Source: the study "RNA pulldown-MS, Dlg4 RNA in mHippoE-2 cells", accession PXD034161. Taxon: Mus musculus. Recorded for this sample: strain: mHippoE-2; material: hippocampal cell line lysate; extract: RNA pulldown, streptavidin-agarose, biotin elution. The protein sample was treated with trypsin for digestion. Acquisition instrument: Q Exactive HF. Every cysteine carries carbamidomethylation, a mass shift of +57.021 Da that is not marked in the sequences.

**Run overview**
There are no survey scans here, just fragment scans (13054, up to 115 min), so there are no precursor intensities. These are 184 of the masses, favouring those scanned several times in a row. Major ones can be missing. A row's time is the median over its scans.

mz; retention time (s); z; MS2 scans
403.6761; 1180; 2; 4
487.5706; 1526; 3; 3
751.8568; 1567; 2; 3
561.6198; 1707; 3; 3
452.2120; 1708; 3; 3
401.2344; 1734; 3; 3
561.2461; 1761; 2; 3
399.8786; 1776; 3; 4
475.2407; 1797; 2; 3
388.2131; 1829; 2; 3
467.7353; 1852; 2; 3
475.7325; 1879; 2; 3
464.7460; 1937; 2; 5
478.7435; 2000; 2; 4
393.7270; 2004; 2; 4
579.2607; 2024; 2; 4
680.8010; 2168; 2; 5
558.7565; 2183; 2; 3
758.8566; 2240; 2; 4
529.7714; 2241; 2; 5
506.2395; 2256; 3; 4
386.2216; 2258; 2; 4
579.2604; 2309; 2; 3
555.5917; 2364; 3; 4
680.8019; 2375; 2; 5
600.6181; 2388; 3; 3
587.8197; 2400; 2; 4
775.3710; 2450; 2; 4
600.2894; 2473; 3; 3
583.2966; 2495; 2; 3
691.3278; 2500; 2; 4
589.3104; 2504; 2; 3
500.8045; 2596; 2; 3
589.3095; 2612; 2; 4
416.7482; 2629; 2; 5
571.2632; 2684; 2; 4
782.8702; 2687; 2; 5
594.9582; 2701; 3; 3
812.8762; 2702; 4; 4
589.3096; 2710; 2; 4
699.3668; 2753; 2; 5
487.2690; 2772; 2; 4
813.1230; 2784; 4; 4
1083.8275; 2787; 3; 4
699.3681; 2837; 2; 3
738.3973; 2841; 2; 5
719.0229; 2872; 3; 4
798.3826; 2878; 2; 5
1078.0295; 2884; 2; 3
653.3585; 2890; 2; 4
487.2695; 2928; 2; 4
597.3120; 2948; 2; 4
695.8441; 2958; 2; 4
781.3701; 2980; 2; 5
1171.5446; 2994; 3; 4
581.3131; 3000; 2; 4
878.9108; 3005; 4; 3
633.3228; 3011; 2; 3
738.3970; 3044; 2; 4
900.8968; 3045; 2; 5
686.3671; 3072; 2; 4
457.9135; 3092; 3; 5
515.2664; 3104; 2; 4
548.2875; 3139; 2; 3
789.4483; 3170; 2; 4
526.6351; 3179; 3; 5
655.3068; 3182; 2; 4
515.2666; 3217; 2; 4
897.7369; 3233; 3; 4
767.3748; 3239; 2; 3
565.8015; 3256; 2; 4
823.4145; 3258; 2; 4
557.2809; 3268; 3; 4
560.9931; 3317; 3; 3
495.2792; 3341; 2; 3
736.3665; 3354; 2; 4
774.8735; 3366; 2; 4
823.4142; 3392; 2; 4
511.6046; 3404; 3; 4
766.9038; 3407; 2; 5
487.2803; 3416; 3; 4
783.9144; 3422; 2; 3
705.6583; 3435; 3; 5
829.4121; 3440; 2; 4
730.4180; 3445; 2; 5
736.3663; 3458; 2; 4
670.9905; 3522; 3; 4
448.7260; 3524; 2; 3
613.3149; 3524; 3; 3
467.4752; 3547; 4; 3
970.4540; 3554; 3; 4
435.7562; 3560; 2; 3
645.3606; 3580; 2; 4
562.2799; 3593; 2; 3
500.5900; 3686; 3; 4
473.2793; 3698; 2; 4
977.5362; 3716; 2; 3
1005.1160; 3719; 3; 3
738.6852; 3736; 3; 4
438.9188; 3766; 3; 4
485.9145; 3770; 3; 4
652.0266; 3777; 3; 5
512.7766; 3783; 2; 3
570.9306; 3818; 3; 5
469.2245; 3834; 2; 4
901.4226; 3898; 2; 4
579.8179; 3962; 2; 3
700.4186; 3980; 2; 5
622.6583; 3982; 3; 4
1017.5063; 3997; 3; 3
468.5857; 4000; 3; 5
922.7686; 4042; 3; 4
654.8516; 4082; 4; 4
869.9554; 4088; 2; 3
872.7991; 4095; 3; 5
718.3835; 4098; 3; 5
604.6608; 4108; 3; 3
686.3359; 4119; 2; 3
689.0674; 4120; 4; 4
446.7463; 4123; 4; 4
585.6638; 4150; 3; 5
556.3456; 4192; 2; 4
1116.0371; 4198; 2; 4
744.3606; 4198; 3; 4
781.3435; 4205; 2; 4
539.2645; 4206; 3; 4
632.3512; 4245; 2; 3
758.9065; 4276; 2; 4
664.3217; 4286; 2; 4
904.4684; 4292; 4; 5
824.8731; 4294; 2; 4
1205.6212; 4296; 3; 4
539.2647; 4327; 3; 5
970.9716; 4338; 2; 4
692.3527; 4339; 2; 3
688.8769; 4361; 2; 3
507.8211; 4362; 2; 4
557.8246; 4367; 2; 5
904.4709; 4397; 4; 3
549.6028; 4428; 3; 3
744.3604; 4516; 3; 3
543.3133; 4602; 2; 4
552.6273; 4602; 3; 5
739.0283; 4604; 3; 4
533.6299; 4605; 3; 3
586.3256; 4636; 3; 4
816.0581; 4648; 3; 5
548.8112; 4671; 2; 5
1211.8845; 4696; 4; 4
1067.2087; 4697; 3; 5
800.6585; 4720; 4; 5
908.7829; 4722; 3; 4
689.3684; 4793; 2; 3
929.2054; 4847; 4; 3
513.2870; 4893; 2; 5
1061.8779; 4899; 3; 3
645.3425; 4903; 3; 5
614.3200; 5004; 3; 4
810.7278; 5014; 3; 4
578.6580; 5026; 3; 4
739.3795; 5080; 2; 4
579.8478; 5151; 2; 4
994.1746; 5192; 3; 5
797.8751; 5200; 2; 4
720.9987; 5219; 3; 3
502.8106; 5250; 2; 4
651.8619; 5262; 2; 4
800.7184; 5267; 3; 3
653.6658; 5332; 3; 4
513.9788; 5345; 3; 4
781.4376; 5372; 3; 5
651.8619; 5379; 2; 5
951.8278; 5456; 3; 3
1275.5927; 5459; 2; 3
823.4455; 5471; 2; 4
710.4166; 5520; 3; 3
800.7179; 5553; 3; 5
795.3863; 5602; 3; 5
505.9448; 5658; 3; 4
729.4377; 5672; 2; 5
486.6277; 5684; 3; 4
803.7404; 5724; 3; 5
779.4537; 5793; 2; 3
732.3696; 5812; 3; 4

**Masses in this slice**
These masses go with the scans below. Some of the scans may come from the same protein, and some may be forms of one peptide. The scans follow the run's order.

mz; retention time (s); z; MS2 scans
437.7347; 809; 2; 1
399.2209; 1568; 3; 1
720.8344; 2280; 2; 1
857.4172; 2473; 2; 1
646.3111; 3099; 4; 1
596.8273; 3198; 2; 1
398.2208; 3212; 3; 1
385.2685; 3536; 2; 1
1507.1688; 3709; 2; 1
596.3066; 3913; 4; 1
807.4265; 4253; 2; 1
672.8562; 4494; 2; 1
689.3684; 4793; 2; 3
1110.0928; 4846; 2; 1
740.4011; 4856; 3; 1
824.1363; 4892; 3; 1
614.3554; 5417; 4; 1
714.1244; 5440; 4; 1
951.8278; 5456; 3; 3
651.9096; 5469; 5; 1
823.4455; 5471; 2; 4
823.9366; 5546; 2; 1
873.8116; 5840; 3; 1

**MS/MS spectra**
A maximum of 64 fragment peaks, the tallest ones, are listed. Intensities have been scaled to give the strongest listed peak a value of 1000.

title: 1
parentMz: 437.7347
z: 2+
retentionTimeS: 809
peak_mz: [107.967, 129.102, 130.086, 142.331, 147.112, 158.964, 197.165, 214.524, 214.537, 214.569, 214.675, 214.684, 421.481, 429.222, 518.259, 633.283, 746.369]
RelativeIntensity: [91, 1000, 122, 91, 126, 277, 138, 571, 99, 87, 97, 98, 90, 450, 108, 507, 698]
Peak labels:
ion	m/z
y1-H2O+	129.10
y1-NH3+	130.09
y1+	147.11
precursor-NH3++	429.22
y4+	518.26
y5+	633.28
y6+	746.37
Best match: KLDNQEK (firm)
Source protein: ATP-dependent DNA/RNA helicase DHX36 (Dhx36, Q8VHK9)

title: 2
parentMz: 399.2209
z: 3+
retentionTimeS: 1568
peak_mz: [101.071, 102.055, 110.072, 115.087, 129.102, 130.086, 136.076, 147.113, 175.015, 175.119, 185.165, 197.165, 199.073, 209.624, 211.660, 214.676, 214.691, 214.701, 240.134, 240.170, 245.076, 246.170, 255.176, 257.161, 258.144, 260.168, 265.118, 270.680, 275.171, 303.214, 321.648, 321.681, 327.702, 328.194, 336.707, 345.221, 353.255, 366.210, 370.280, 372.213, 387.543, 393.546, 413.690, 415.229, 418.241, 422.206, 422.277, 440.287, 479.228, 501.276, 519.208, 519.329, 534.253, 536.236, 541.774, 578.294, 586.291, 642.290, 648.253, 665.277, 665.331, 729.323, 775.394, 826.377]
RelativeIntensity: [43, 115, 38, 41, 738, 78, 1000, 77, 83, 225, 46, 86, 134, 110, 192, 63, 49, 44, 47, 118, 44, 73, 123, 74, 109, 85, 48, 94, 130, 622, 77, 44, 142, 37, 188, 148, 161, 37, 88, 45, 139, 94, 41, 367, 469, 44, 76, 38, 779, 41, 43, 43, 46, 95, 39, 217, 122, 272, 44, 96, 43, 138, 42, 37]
Peak labels:
ion	m/z
imm Q	101.07
b2++	129.10
y1-NH3+	130.09
imm Y	136.08
y1+	147.11
b2-NH3+	240.17
y2-H2O+	257.16
y2-NH3+	258.14
y2+	275.17
y5++	321.65
b3-NH3+	353.26
b3+	370.28
precursor-NH3+++	393.55
y7++	413.69
y4-CH4SO+	415.23
y3+	422.21
y4+	479.23
y5-CH4SO+	578.29
y5+	642.29
y6+	729.32
y7+	826.38
Best match: KKLPSYGM[+15.9949]QK (firm)
Source protein: ATP-dependent DNA/RNA helicase DHX36 (Dhx36, Q8VHK9)

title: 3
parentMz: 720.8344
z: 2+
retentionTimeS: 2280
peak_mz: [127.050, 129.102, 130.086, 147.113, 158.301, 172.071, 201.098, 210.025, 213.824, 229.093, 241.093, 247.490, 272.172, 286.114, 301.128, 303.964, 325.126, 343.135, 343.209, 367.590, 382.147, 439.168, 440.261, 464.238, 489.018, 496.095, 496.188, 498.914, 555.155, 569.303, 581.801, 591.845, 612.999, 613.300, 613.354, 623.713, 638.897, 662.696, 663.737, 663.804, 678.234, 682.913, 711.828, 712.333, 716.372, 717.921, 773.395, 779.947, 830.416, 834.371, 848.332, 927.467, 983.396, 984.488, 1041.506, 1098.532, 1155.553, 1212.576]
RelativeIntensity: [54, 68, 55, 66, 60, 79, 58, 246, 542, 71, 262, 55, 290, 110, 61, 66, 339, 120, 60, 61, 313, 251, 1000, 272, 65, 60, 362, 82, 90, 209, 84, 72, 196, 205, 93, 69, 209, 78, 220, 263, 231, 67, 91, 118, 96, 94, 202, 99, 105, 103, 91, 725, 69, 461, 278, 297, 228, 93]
Peak labels:
ion	m/z
b3+	172.07
a4+	201.10
b4+	229.09
y2+	272.17
b5+	286.11
b6-H2O+	325.13
b6+	343.14
y3+	343.21
b7-H2O+	382.15
b8-H2O+	439.17
y4+	440.26
y9++	464.24
b9-H2O+	496.19
y5+	569.30
precursor-H2O++	711.83
precursor-H2O++ isotope	712.33
y6+	716.37
y7+	773.40
y8+	830.42
y9+	927.47
b14-H2O+	983.40
y10+	984.49
y11+	1041.51
y12+	1098.53
y13+	1155.55
y14+	1212.58
Best match: GGGGGGGGGPGGFQ[+0.9840]PAPR (firm)
Source protein: Transcriptional regulator protein Pur-beta (Purb, O35295)

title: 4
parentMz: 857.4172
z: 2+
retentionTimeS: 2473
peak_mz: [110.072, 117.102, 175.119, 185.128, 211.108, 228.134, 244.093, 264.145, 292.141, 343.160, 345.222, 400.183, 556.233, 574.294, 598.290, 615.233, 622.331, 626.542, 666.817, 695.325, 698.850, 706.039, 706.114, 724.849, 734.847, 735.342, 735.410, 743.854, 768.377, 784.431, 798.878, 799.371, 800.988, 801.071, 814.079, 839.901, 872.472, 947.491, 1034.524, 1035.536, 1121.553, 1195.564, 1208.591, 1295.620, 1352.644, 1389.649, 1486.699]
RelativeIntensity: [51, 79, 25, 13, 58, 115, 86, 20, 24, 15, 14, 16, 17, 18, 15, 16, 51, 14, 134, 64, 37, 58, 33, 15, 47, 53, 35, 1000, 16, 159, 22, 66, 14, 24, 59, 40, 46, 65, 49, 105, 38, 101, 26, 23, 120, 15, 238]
Peak labels:
ion	m/z
imm H	110.07
y1+	175.12
b2-NH3+	211.11
b2+	228.13
int. PGH	292.14
y3+	345.22
y9++	598.29
int. PGHCY	615.23
y5+	622.33
y10++	666.82
y11++	695.33
y12-NH3++	735.34
y6+	735.41
y12++	743.85
y13-NH3++	799.37
y7+	872.47
y8+	1035.54
y9+	1195.56
y11+	1389.65
y12+	1486.70
Best match: VQPGHCYHLYNGLR (firm)
Source protein: ATP-dependent DNA/RNA helicase DHX36 (Dhx36, Q8VHK9)
Another precursor seems to contribute: SSSVGSSSSYPISSAGPR [z=2] - y6+ 574.29, y8+ 784.43, y9+ 947.49, y10+ 1034.52, y11+ 1121.55, y12+ 1208.59, y13+ 1295.62, y14+ 1352.64

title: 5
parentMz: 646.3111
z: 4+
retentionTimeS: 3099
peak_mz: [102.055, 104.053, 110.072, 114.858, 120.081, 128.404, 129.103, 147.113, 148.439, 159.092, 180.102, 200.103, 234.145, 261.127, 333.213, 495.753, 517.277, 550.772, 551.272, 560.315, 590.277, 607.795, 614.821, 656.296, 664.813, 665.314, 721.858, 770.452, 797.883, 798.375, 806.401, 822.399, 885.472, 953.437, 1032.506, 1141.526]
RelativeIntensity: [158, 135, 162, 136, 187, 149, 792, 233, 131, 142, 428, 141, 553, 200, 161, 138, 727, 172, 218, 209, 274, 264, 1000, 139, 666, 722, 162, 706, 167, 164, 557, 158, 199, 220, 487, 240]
Peak labels:
ion	m/z
imm E	102.06
imm M	104.05
imm H	110.07
imm F	120.08
y1-H2O+	129.10
y1+	147.11
imm W	159.09
y2+	234.15
y3+	333.21
b9++	550.77
b9++ isotope	551.27
b10++	607.80
b11-NH3++	656.30
b11++	664.81
b11++ isotope	665.31
y7+	806.40
y8+	953.44
y10+	1141.53
Best match: IKETHFDTQNNISTM[+15.9949]SAEWVSK (good)
Source protein: ATP-dependent DNA/RNA helicase DHX36 (Dhx36, Q8VHK9)

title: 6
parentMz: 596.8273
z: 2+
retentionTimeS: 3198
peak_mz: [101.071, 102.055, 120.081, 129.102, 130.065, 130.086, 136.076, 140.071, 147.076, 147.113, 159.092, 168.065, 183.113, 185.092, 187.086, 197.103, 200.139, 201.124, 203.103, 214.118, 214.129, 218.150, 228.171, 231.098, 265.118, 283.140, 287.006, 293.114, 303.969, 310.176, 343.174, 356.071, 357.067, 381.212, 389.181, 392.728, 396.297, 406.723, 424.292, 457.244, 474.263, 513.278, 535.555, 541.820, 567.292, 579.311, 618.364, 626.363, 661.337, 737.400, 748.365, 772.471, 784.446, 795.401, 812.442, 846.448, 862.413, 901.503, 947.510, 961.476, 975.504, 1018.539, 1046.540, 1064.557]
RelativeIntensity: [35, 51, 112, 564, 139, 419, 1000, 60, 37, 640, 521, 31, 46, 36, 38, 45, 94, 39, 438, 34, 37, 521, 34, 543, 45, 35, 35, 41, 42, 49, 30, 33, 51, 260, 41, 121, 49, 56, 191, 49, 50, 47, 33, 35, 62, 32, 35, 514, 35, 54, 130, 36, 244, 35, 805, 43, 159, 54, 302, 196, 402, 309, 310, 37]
Peak labels:
ion	m/z
imm E	102.06
y1-H2O+	129.10
y1-NH3+	130.09
imm Y	136.08
y1+	147.11
imm W	159.09
b2-NH3+	197.10
y2-H2O+	200.14
y2-NH3+	201.12
b2+	214.13
y2+	218.15
b3+	343.17
y3+	381.21
b7++	406.72
b5+	513.28
y4+	567.29
b6+	626.36
y6+	737.40
a7+	784.45
b7+	812.44
a8+	947.51
b8+	975.50
b9+	1046.54
Best match: GREIGLWYAK (firm)
Source protein: ATP-dependent DNA/RNA helicase DHX36 (Dhx36, Q8VHK9)

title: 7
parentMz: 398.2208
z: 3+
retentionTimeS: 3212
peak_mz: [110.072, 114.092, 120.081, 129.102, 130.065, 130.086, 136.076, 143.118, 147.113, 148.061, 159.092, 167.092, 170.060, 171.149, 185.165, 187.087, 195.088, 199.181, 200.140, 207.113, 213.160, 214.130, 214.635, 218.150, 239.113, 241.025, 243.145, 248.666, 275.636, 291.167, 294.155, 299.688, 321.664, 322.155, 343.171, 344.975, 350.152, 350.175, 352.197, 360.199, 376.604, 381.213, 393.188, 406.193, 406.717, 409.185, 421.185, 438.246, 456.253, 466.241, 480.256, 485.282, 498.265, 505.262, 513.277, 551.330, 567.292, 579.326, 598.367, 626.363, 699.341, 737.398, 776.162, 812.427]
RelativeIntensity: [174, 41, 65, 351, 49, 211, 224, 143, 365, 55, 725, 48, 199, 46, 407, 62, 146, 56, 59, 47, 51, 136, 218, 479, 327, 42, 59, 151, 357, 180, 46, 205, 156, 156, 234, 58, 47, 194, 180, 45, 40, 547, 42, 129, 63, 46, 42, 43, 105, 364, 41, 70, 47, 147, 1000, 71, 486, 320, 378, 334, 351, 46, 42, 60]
Same neutral mass as scan 6, in a different charge state and at about the same time. The peaks in common include scan 6's b3+, b5+, b6+, y1+, y2+, y3+, y4+ and y6+.
Peak labels:
ion	m/z
y1-H2O+	129.10
y1-NH3+	130.09
imm Y	136.08
y1+	147.11
imm W	159.09
y2-H2O+	200.14
b2+	214.13
y2+	218.15
y4-NH3++	275.64
int. WY-CO	322.16
b3+	343.17
int. WY	350.15
y3+	381.21
int. WYA	421.19
b4-H2O+	438.25
b4+	456.25
a5+	485.28
b5+	513.28
y4+	567.29
a6+	598.37
b6+	626.36
y6+	737.40
Best match: GREIGLWYAK (firm)
Source protein: ATP-dependent DNA/RNA helicase DHX36 (Dhx36, Q8VHK9)

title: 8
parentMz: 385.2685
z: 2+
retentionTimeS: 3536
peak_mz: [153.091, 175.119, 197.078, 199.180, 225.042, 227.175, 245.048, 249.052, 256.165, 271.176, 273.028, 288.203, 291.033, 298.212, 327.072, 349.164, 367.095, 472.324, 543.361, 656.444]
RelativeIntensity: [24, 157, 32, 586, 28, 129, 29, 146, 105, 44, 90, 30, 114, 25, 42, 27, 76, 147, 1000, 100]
Peak labels:
ion	m/z
y1+	175.12
a2+	199.18
b2+	227.18
int. IAA	256.17
y2-NH3+	271.18
y2+	288.20
b3+	298.21
y4+	472.32
y5+	543.36
y6+	656.44
Best match: LIAALIR (good)
Source protein: ATP-dependent DNA/RNA helicase DHX36 (Dhx36, Q8VHK9) (or a close relative)

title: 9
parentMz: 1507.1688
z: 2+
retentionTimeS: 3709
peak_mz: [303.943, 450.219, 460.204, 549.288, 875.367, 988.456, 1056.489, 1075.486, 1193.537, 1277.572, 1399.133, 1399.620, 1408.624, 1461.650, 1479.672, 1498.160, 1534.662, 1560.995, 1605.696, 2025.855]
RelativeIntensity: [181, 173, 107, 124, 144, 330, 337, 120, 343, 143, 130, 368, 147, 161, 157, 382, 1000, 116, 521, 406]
Peak labels:
ion	m/z
y4+	450.22
b4+	460.20
y5+	549.29
b8+	875.37
b9+	988.46
y10+	1056.49
b10+	1075.49
y11+	1193.54
y23++	1277.57
y25++	1399.13
b12+	1408.62
b13-H2O+	1461.65
b13+	1479.67
precursor-H2O++	1498.16
y14+	1534.66
y15+	1605.70
y18+	2025.86
Best match: TDKDSEAQISWFAPEDHGYGTEVSSEK (good)
Source protein: ATP-dependent DNA/RNA helicase DHX36 (Dhx36, Q8VHK9)

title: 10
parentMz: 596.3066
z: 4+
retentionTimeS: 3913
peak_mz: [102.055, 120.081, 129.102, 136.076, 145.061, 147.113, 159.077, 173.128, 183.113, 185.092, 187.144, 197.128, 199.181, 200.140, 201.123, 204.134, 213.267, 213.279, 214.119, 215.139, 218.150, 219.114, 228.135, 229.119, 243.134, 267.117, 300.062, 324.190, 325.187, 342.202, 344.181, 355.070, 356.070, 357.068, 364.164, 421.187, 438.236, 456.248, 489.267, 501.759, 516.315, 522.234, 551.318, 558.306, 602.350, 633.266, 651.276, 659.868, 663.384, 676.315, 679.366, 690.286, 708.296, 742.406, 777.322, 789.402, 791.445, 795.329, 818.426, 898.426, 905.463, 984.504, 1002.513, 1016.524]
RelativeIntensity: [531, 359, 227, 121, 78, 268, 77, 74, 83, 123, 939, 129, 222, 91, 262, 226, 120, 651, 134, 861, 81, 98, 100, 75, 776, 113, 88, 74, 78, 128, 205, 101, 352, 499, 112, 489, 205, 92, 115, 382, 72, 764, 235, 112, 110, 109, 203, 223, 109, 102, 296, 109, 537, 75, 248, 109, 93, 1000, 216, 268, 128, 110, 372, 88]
Peak labels:
ion	m/z
a1+	102.06
y1-H2O+	129.10
int. SG	145.06
y1+	147.11
int. TG	159.08
int. VT-CO	173.13
int. VT-H2O	183.11
int. NL-CO	200.14
int. VT	201.12
y2+	204.13
int. VN	214.12
a2+	215.14
int. NL	228.14
b2+	243.13
b3-H2O+	324.19
b3+	342.20
y3+	364.16
y4+	421.19
b4-H2O+	438.24
b4+	456.25
y5+	522.23
b5-H2O+	551.32
y6-H2O+	633.27
y6+	651.28
b12-H2O++	679.37
y7-H2O+	690.29
y7+	708.30
y8-H2O+	777.32
y8+	795.33
Best match: ELVNLINNHQVTVISGETGCGK (firm)
Source protein: ATP-dependent DNA/RNA helicase DHX36 (Dhx36, Q8VHK9)
Another precursor seems to contribute: TITLEVEPSDTIENVK [z=3] - y4+ 489.27, y5+ 602.35, y7+ 818.43, y8+ 905.46, y9+ 1002.51

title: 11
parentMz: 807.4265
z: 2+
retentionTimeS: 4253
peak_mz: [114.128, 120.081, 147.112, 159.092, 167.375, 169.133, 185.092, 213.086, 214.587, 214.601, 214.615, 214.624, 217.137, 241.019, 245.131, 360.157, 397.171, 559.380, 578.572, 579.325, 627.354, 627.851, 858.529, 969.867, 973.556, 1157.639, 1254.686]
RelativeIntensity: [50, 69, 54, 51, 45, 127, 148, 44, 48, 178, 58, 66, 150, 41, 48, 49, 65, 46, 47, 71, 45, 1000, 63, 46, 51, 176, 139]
Peak labels:
ion	m/z
y1+	147.11
int. PS	185.09
int. DP	213.09
a2+	217.14
b2+	245.13
b3+	360.16
int. DPPS	397.17
y5+	559.38
y11++	579.33
y12++	627.85
y8+	858.53
y9+	973.56
y11+	1157.64
y12+	1254.69
Best match: LMDPPSN[+0.9840]EAVVLSIK (firm)
Source protein: ATP-dependent DNA/RNA helicase DHX36 (Dhx36, Q8VHK9)

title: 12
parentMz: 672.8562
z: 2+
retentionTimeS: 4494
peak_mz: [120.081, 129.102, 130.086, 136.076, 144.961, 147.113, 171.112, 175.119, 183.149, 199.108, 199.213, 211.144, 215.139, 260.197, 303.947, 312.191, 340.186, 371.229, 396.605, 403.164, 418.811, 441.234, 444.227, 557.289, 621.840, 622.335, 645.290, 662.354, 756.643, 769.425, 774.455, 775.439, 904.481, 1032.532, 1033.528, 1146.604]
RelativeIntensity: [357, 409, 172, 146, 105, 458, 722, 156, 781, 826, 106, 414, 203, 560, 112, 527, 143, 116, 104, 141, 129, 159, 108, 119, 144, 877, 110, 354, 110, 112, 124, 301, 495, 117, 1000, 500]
Peak labels:
ion	m/z
y1-H2O+	129.10
y1-NH3+	130.09
y1+	147.11
a2+	171.11
int. PL-CO	183.15
b2+	199.11
int. PL	211.14
y2+	260.20
b3+	312.19
int. PLE	340.19
y3-H2O+	371.23
int. ELC	403.16
b4+	441.23
y7-NH3++	444.23
y10++	622.34
y5+	662.35
y6+	775.44
y7+	904.48
y8+	1033.53
y9+	1146.60
Best match: TPLEELCLQ[+0.9840]IK (firm)
Source protein: ATP-dependent DNA/RNA helicase DHX36 (Dhx36, Q8VHK9)

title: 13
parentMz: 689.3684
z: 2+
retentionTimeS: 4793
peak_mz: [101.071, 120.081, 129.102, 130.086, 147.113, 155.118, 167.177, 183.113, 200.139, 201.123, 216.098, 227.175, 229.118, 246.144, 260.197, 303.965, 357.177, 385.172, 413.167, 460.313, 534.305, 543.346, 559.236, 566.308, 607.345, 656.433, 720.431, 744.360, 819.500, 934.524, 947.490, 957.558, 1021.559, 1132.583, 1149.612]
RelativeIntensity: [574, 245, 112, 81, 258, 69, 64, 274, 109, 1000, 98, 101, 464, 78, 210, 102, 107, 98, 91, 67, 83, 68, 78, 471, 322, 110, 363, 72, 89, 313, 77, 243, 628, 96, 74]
Peak labels:
ion	m/z
imm Q	101.07
y1-H2O+	129.10
y1-NH3+	130.09
y1+	147.11
a2+	201.12
int. QS	216.10
b2+	229.12
y2+	260.20
b3+	357.18
y4+	460.31
y5-CH4SO+	543.35
b5+	559.24
y10-H2O++	566.31
y5+	607.35
y6-CH4SO+	656.43
y6+	720.43
y7+	819.50
y8+	934.52
y9-CH4SO+	957.56
y9+	1021.56
y10-NH3+	1132.58
y10+	1149.61
Best match: N[+0.9840]LQSDVLM[+15.9949]TVIK (firm)
Source protein: ATP-dependent DNA/RNA helicase DHX36 (Dhx36, Q8VHK9)

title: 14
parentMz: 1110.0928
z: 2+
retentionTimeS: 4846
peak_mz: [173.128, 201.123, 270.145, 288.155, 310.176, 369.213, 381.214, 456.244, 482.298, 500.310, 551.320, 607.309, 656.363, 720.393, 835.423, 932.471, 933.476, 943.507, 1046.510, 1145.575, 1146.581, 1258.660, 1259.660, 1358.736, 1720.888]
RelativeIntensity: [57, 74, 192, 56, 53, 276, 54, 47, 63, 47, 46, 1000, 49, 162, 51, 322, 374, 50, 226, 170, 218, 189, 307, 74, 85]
Peak labels:
ion	m/z
a2+	173.13
b2+	201.12
b3-H2O+	270.15
b3+	288.16
y2+	310.18
b4-H2O+	369.21
y3+	381.21
b5-H2O+	482.30
b5+	500.31
y5+	607.31
b7-H2O+	656.36
y6+	720.39
y7+	835.42
y8+	932.47
y8+ isotope	933.48
b10-H2O+	943.51
y9+	1046.51
y10+	1145.58
y10+ isotope	1146.58
y11+	1258.66
Best match: SLSVLSSSTVIVNPDIPEAYK (firm)
Source protein: Replication protein A 70 kDa DNA-binding subunit (Rpa1, Q8VEE4)

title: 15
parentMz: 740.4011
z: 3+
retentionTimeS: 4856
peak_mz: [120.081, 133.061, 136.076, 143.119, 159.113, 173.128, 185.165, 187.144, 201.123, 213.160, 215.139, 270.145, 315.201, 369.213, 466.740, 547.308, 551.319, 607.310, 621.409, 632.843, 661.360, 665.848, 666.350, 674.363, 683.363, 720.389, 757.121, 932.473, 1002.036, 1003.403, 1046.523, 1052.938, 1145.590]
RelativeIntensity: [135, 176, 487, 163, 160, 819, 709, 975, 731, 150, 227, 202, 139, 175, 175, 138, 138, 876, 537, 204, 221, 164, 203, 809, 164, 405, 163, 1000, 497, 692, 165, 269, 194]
Same neutral mass as scan 14, in a different charge state and at about the same time. The peaks in common include scan 14's b2+, y5+, y6+, y8+, y9+ and y10+.
Peak labels:
ion	m/z
imm Y	136.08
a2+	173.13
int. VL-CO	185.17
b2+	201.12
int. VL	213.16
b3-H2O+	270.15
b4-H2O+	369.21
y8++	466.74
y5+	607.31
b7+	674.36
y6+	720.39
y8+	932.47
y9+	1046.52
y10+	1145.59
Best match: SLSVLSSSTVIVNPDIPEAYK (good)
Source protein: Replication protein A 70 kDa DNA-binding subunit (Rpa1, Q8VEE4)

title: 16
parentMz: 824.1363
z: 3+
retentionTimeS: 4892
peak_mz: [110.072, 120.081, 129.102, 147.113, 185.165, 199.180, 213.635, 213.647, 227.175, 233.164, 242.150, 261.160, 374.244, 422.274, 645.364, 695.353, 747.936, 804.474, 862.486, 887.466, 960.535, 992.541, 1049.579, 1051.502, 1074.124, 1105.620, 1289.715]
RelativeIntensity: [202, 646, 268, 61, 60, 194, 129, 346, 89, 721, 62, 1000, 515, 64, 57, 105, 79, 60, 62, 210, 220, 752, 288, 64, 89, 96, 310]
Peak labels:
ion	m/z
imm H	110.07
imm F	120.08
y1-H2O+	129.10
y1+	147.11
int. LI-CO	199.18
int. LI	227.18
a2+	233.16
b2+	261.16
b3+	374.24
y3+	422.27
y11++	645.36
int. PLHSLM[+15.9949]	695.35
y15++	887.47
y19++	1105.62
y11+	1289.72
Best match: FLIIPLHSLM[+15.9949]PTVNQTQVFKK (good)
Source protein: ATP-dependent DNA/RNA helicase DHX36 (Dhx36, Q8VHK9)

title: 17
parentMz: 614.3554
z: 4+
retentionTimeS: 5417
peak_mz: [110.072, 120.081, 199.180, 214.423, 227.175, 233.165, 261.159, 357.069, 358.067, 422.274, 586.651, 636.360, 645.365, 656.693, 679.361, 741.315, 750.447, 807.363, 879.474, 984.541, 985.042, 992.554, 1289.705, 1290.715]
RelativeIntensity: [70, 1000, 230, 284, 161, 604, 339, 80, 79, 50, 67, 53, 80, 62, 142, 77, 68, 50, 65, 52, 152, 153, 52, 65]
Against scan 16, the neutral mass is about 15.99 Da lighter. Shared peaks include that scan's b2+, y3+, y11+ and y11++. Moved by the same mass, divided by the ion's charge: that scan's y15++ to 879.47.
Peak labels:
ion	m/z
imm H	110.07
imm F	120.08
int. LI-CO	199.18
int. LI	227.18
a2+	233.17
b2+	261.16
y3+	422.27
y15+++	586.65
y11-H2O++	636.36
y11++	645.37
y17+++	656.69
int. PLHSLM	679.36
y6+	750.45
y15++	879.47
y17++	984.54
y8+	992.55
y11+	1289.71
y11+ isotope	1290.72
Best match: FLIIPLHSLMPTVNQTQVFKK (good)
Source protein: ATP-dependent DNA/RNA helicase DHX36 (Dhx36, Q8VHK9)

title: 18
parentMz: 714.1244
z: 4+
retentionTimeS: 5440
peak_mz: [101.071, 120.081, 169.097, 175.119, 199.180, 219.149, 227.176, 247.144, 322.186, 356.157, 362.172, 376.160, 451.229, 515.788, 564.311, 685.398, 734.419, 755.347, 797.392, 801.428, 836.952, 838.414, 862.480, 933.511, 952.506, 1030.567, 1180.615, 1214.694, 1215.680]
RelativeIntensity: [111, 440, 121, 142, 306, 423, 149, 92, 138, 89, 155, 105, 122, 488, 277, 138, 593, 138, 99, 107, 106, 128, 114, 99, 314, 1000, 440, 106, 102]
Peak labels:
ion	m/z
imm Q	101.07
imm F	120.08
int. PA	169.10
y1+	175.12
int. LI-CO	199.18
int. LI	227.18
y2+	322.19
b5+	376.16
y3+	451.23
y9++	515.79
y4+	564.31
y6+	734.42
y7+	862.48
y8+	933.51
y9+	1030.57
y11+	1214.69
Best match: GGGGFGGGPGPGGLQSGQTIALPAQGLIEFR (good)
Source protein: Transcriptional regulator protein Pur-beta (Purb, O35295)

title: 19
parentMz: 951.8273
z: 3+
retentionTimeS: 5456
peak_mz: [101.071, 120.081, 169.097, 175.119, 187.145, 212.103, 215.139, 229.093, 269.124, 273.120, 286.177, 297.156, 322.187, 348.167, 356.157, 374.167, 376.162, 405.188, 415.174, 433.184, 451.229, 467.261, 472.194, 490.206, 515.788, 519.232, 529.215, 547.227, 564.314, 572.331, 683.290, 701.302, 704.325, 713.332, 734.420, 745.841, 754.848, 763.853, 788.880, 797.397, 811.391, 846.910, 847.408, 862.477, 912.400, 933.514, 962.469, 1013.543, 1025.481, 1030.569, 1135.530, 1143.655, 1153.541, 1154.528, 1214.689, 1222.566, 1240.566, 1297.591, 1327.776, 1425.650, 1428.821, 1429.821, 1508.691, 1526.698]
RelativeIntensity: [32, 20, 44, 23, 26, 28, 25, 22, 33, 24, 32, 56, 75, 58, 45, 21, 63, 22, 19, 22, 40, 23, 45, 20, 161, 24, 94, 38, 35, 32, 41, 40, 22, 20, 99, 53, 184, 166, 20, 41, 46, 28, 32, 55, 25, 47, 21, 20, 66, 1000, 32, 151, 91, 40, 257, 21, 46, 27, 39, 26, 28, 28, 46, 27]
Same neutral mass as scan 18, at another charge and at about the same time. The peaks in common include that scan's y3+, y4+, y6+, y7+, y8+, y9+, y9++ and y11+.
Peak labels:
ion	m/z
imm Q	101.07
imm F	120.08
int. PA	169.10
y1+	175.12
int. TI-CO	187.15
int. GGP	212.10
int. TI	215.14
b4+	229.09
int. GGGP	269.12
int. QSG	273.12
int. TIA	286.18
int. PAQ	297.16
y2+	322.19
a5+	348.17
int. SGQT	374.17
b5+	376.16
a6+	405.19
b6-H2O+	415.17
b6+	433.18
y3+	451.23
y8++	467.26
b7-H2O+	472.19
b7+	490.21
y9++	515.79
a8+	519.23
b8-H2O+	529.22
b8+	547.23
y4+	564.31
y10++	572.33
b10-H2O+	683.29
b10+	701.30
y6+	734.42
y7+	862.48
b13+	912.40
y8+	933.51
y9-NH3+	1013.54
b14+	1025.48
y9+	1030.57
b15-H2O+	1135.53
y10+	1143.66
b15+	1153.54
y11+	1214.69
b16-H2O+	1222.57
b16+	1240.57
b17+	1297.59
y12+	1327.78
b18+	1425.65
y13+	1428.82
y13+ isotope	1429.82
b19-H2O+	1508.69
b19+	1526.70
Best match: GGGGFGGGPGPGGLQSGQTIALPAQGLIEFR (firm)
Source protein: Transcriptional regulator protein Pur-beta (Purb, O35295)

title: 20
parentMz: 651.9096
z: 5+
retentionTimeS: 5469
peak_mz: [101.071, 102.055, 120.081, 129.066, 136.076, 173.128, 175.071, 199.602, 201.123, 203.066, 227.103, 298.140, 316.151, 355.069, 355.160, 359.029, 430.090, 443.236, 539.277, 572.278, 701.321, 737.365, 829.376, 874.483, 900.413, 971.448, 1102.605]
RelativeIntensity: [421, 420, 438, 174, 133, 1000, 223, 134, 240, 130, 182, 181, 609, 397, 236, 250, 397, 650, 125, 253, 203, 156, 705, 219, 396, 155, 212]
Peak labels:
ion	m/z
imm Q	101.07
imm E	102.06
imm F	120.08
int. AG	129.07
imm Y	136.08
int. SL-CO	173.13
a2+	175.07
int. SL	201.12
b2+	203.07
int. PE	227.10
b3-H2O+	298.14
b3+	316.15
b4-H2O+	355.16
y5+	443.24
y6+	572.28
y7+	701.32
y9+	829.38
y10+	900.41
y11+	971.45
Best match: DSLGDFIEHYAQLGPSSPEQLAAGAEEGGGPR (good)
Source protein: Transcriptional regulator protein Pur-beta (Purb, O35295)

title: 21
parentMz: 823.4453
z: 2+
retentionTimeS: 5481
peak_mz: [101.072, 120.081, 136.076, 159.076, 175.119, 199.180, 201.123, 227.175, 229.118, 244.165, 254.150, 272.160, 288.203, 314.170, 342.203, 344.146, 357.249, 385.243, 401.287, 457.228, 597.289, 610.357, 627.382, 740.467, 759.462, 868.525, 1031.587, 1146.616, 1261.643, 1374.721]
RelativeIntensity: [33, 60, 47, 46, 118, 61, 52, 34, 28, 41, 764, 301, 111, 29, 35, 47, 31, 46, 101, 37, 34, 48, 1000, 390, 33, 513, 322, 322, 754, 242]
Peak labels:
ion	m/z
imm Q	101.07
imm Y	136.08
b2+	159.08
y1+	175.12
int. LL-CO	199.18
int. SL	201.12
int. LL	227.18
int. LD	229.12
a3+	244.17
b3-H2O+	254.15
b3+	272.16
y2+	288.20
int. LLD	342.20
int. LDD	344.15
a4+	357.25
b4+	385.24
y3+	401.29
int. LLDD	457.23
b6-H2O+	597.29
y5-NH3+	610.36
y5+	627.38
y6+	740.47
y7+	868.53
y8+	1031.59
y9+	1146.62
y10+	1261.64
y11+	1374.72
Best match: ASLLDDYQLPEILR (firm)
Source protein: ATP-dependent DNA/RNA helicase DHX36 (Dhx36, Q8VHK9)

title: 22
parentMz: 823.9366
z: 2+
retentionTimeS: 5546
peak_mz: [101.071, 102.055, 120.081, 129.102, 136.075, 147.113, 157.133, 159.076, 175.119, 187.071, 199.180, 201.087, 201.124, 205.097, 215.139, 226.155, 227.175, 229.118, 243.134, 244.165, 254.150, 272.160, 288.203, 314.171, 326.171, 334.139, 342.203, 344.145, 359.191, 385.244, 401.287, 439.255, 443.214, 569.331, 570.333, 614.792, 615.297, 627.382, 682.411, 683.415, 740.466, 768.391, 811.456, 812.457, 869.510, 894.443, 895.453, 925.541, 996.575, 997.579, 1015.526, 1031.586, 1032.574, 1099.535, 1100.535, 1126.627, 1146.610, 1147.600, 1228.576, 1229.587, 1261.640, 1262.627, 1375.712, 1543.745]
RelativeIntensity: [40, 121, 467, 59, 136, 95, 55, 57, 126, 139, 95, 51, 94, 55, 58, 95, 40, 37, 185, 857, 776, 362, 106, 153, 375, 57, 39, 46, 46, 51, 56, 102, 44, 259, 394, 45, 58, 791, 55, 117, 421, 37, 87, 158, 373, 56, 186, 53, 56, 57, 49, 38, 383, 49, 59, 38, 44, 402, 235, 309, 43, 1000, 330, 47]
Compared with scan 21, this peptide measures about 0.98 Da heavier. Shared peaks include scan 21's b2+, b3+, b4+, y1+, y2+, y3+, y5+ and y6+. Moved by the same mass: that scan's y7+ to 869.51, y8+ to 1032.57, y9+ to 1147.60, y10+ to 1262.63, y11+ to 1375.71.
Peak labels:
ion	m/z
imm E	102.06
imm Y	136.08
b2+	159.08
y1+	175.12
int. LL-CO	199.18
int. SL	201.12
int. Q[+0.9840]L-CO	215.14
int. LL	227.18
int. LD	229.12
int. Q[+0.9840]L	243.13
a3+	244.17
b3-H2O+	254.15
b3+	272.16
y2+	288.20
int. LLD	342.20
int. LDD	344.15
b4+	385.24
y3+	401.29
b6+	615.30
y5+	627.38
y6+	740.47
y7+	869.51
y8+	1032.57
b10-H2O+	1099.54
b10-H2O+ isotope	1100.54
y9+	1147.60
b11-H2O+	1228.58
b11-H2O+ isotope	1229.59
y10+	1262.63
y11+	1375.71
Best match: ASLLDDYQ[+0.9840]LPEILR (firm)
Source protein: ATP-dependent DNA/RNA helicase DHX36 (Dhx36, Q8VHK9)

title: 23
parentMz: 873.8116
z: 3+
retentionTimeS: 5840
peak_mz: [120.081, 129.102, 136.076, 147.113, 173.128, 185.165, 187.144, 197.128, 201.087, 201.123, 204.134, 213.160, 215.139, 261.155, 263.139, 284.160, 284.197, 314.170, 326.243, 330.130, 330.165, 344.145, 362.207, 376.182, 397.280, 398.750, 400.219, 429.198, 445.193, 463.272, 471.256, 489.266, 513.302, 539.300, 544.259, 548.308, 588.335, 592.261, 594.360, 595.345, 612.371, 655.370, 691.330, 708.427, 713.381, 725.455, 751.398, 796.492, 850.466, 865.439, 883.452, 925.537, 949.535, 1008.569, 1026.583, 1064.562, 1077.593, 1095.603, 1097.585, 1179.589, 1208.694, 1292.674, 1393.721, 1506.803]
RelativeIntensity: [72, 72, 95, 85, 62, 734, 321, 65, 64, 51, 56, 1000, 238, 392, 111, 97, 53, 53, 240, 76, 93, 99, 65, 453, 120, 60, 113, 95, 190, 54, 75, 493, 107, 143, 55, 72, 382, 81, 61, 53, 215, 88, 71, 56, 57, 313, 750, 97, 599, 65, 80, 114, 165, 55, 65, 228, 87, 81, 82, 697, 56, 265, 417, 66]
Peak labels:
ion	m/z
y1-H2O+	129.10
imm Y	136.08
y1+	147.11
int. SI-CO	173.13
a2+	185.17
int. IT-CO	187.14
int. IT-H2O	197.13
int. AE	201.09
int. SI	201.12
y2+	204.13
b2+	213.16
int. IT	215.14
y3+	261.16
int. VY	263.14
int. VIA	284.20
int. IAE	314.17
b3+	326.24
int. DDV	330.13
int. TID	330.17
int. IDD	344.15
int. VVY	362.21
y4+	376.18
b4+	397.28
int. IATN	400.22
int. DDVV	429.20
int. TIDD	445.19
y5-H2O+	471.26
y5+	489.27
y6+	588.34
b6-H2O+	594.36
b6-NH3+	595.35
b6+	612.37
b7-NH3+	708.43
b7+	725.46
y7+	751.40
b8+	796.49
y8+	850.47
b9+	925.54
y9+	949.54
b10-H2O+	1008.57
b10+	1026.58
y10+	1064.56
b11-H2O+	1095.60
y11+	1179.59
b12-H2O+	1208.69
y12+	1292.67
y13+	1393.72
y14+	1506.80
Best match: IVIATNIAETSITIDDVVYVIDGGK (firm)
Source protein: ATP-dependent DNA/RNA helicase DHX36 (Dhx36, Q8VHK9)

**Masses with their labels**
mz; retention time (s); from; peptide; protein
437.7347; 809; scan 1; KLDNQEK; Dhx36
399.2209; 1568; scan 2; KKLPSYGM[+15.9949]QK; Dhx36
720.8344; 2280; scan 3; GGGGGGGGGPGGFQ[+0.9840]PAPR; Purb
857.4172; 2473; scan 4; VQPGHCYHLYNGLR; Dhx36
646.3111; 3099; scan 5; IKETHFDTQNNISTM[+15.9949]SAEWVSK; Dhx36
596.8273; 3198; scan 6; GREIGLWYAK; Dhx36
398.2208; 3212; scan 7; GREIGLWYAK; Dhx36
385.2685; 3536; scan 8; LIAALIR; Dhx36 (or a close relative)
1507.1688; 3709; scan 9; TDKDSEAQISWFAPEDHGYGTEVSSEK; Dhx36
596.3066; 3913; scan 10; ELVNLINNHQVTVISGETGCGK; Dhx36
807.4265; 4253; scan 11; LMDPPSN[+0.9840]EAVVLSIK; Dhx36
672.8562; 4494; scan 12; TPLEELCLQ[+0.9840]IK; Dhx36
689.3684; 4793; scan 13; N[+0.9840]LQSDVLM[+15.9949]TVIK; Dhx36
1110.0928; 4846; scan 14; SLSVLSSSTVIVNPDIPEAYK; Rpa1
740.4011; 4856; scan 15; SLSVLSSSTVIVNPDIPEAYK; Rpa1
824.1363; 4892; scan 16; FLIIPLHSLM[+15.9949]PTVNQTQVFKK; Dhx36
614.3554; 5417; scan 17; FLIIPLHSLMPTVNQTQVFKK; Dhx36
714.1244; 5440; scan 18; GGGGFGGGPGPGGLQSGQTIALPAQGLIEFR; Purb
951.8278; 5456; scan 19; GGGGFGGGPGPGGLQSGQTIALPAQGLIEFR; Purb
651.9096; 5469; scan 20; DSLGDFIEHYAQLGPSSPEQLAAGAEEGGGPR; Purb
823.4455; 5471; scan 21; ASLLDDYQLPEILR; Dhx36
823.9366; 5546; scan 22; ASLLDDYQ[+0.9840]LPEILR; Dhx36
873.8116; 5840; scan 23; IVIATNIAETSITIDDVVYVIDGGK; Dhx36

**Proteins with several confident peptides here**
- Scans 1, 2, 4, 5, 6, 7, 8, 9, 10, 11, 12, 13, 16, 17, 21, 22 and 23: 14 peptides of ATP-dependent DNA/RNA helicase DHX36 (Dhx36, Q8VHK9). These scans cover residues 52-61, 99-125, 132-138, 198-229, 333-344, 467-473, 512-532, 540-586, 599-637 and 651-665 of its 1001 residues. 1 of the peptides could also come from a close relative.
- Scans 3, 18, 19 and 20: 3 peptides of Transcriptional regulator protein Pur-beta (Purb, O35295). These scans cover residues 11-28, 97-128 and 165-195 of its 324 residues.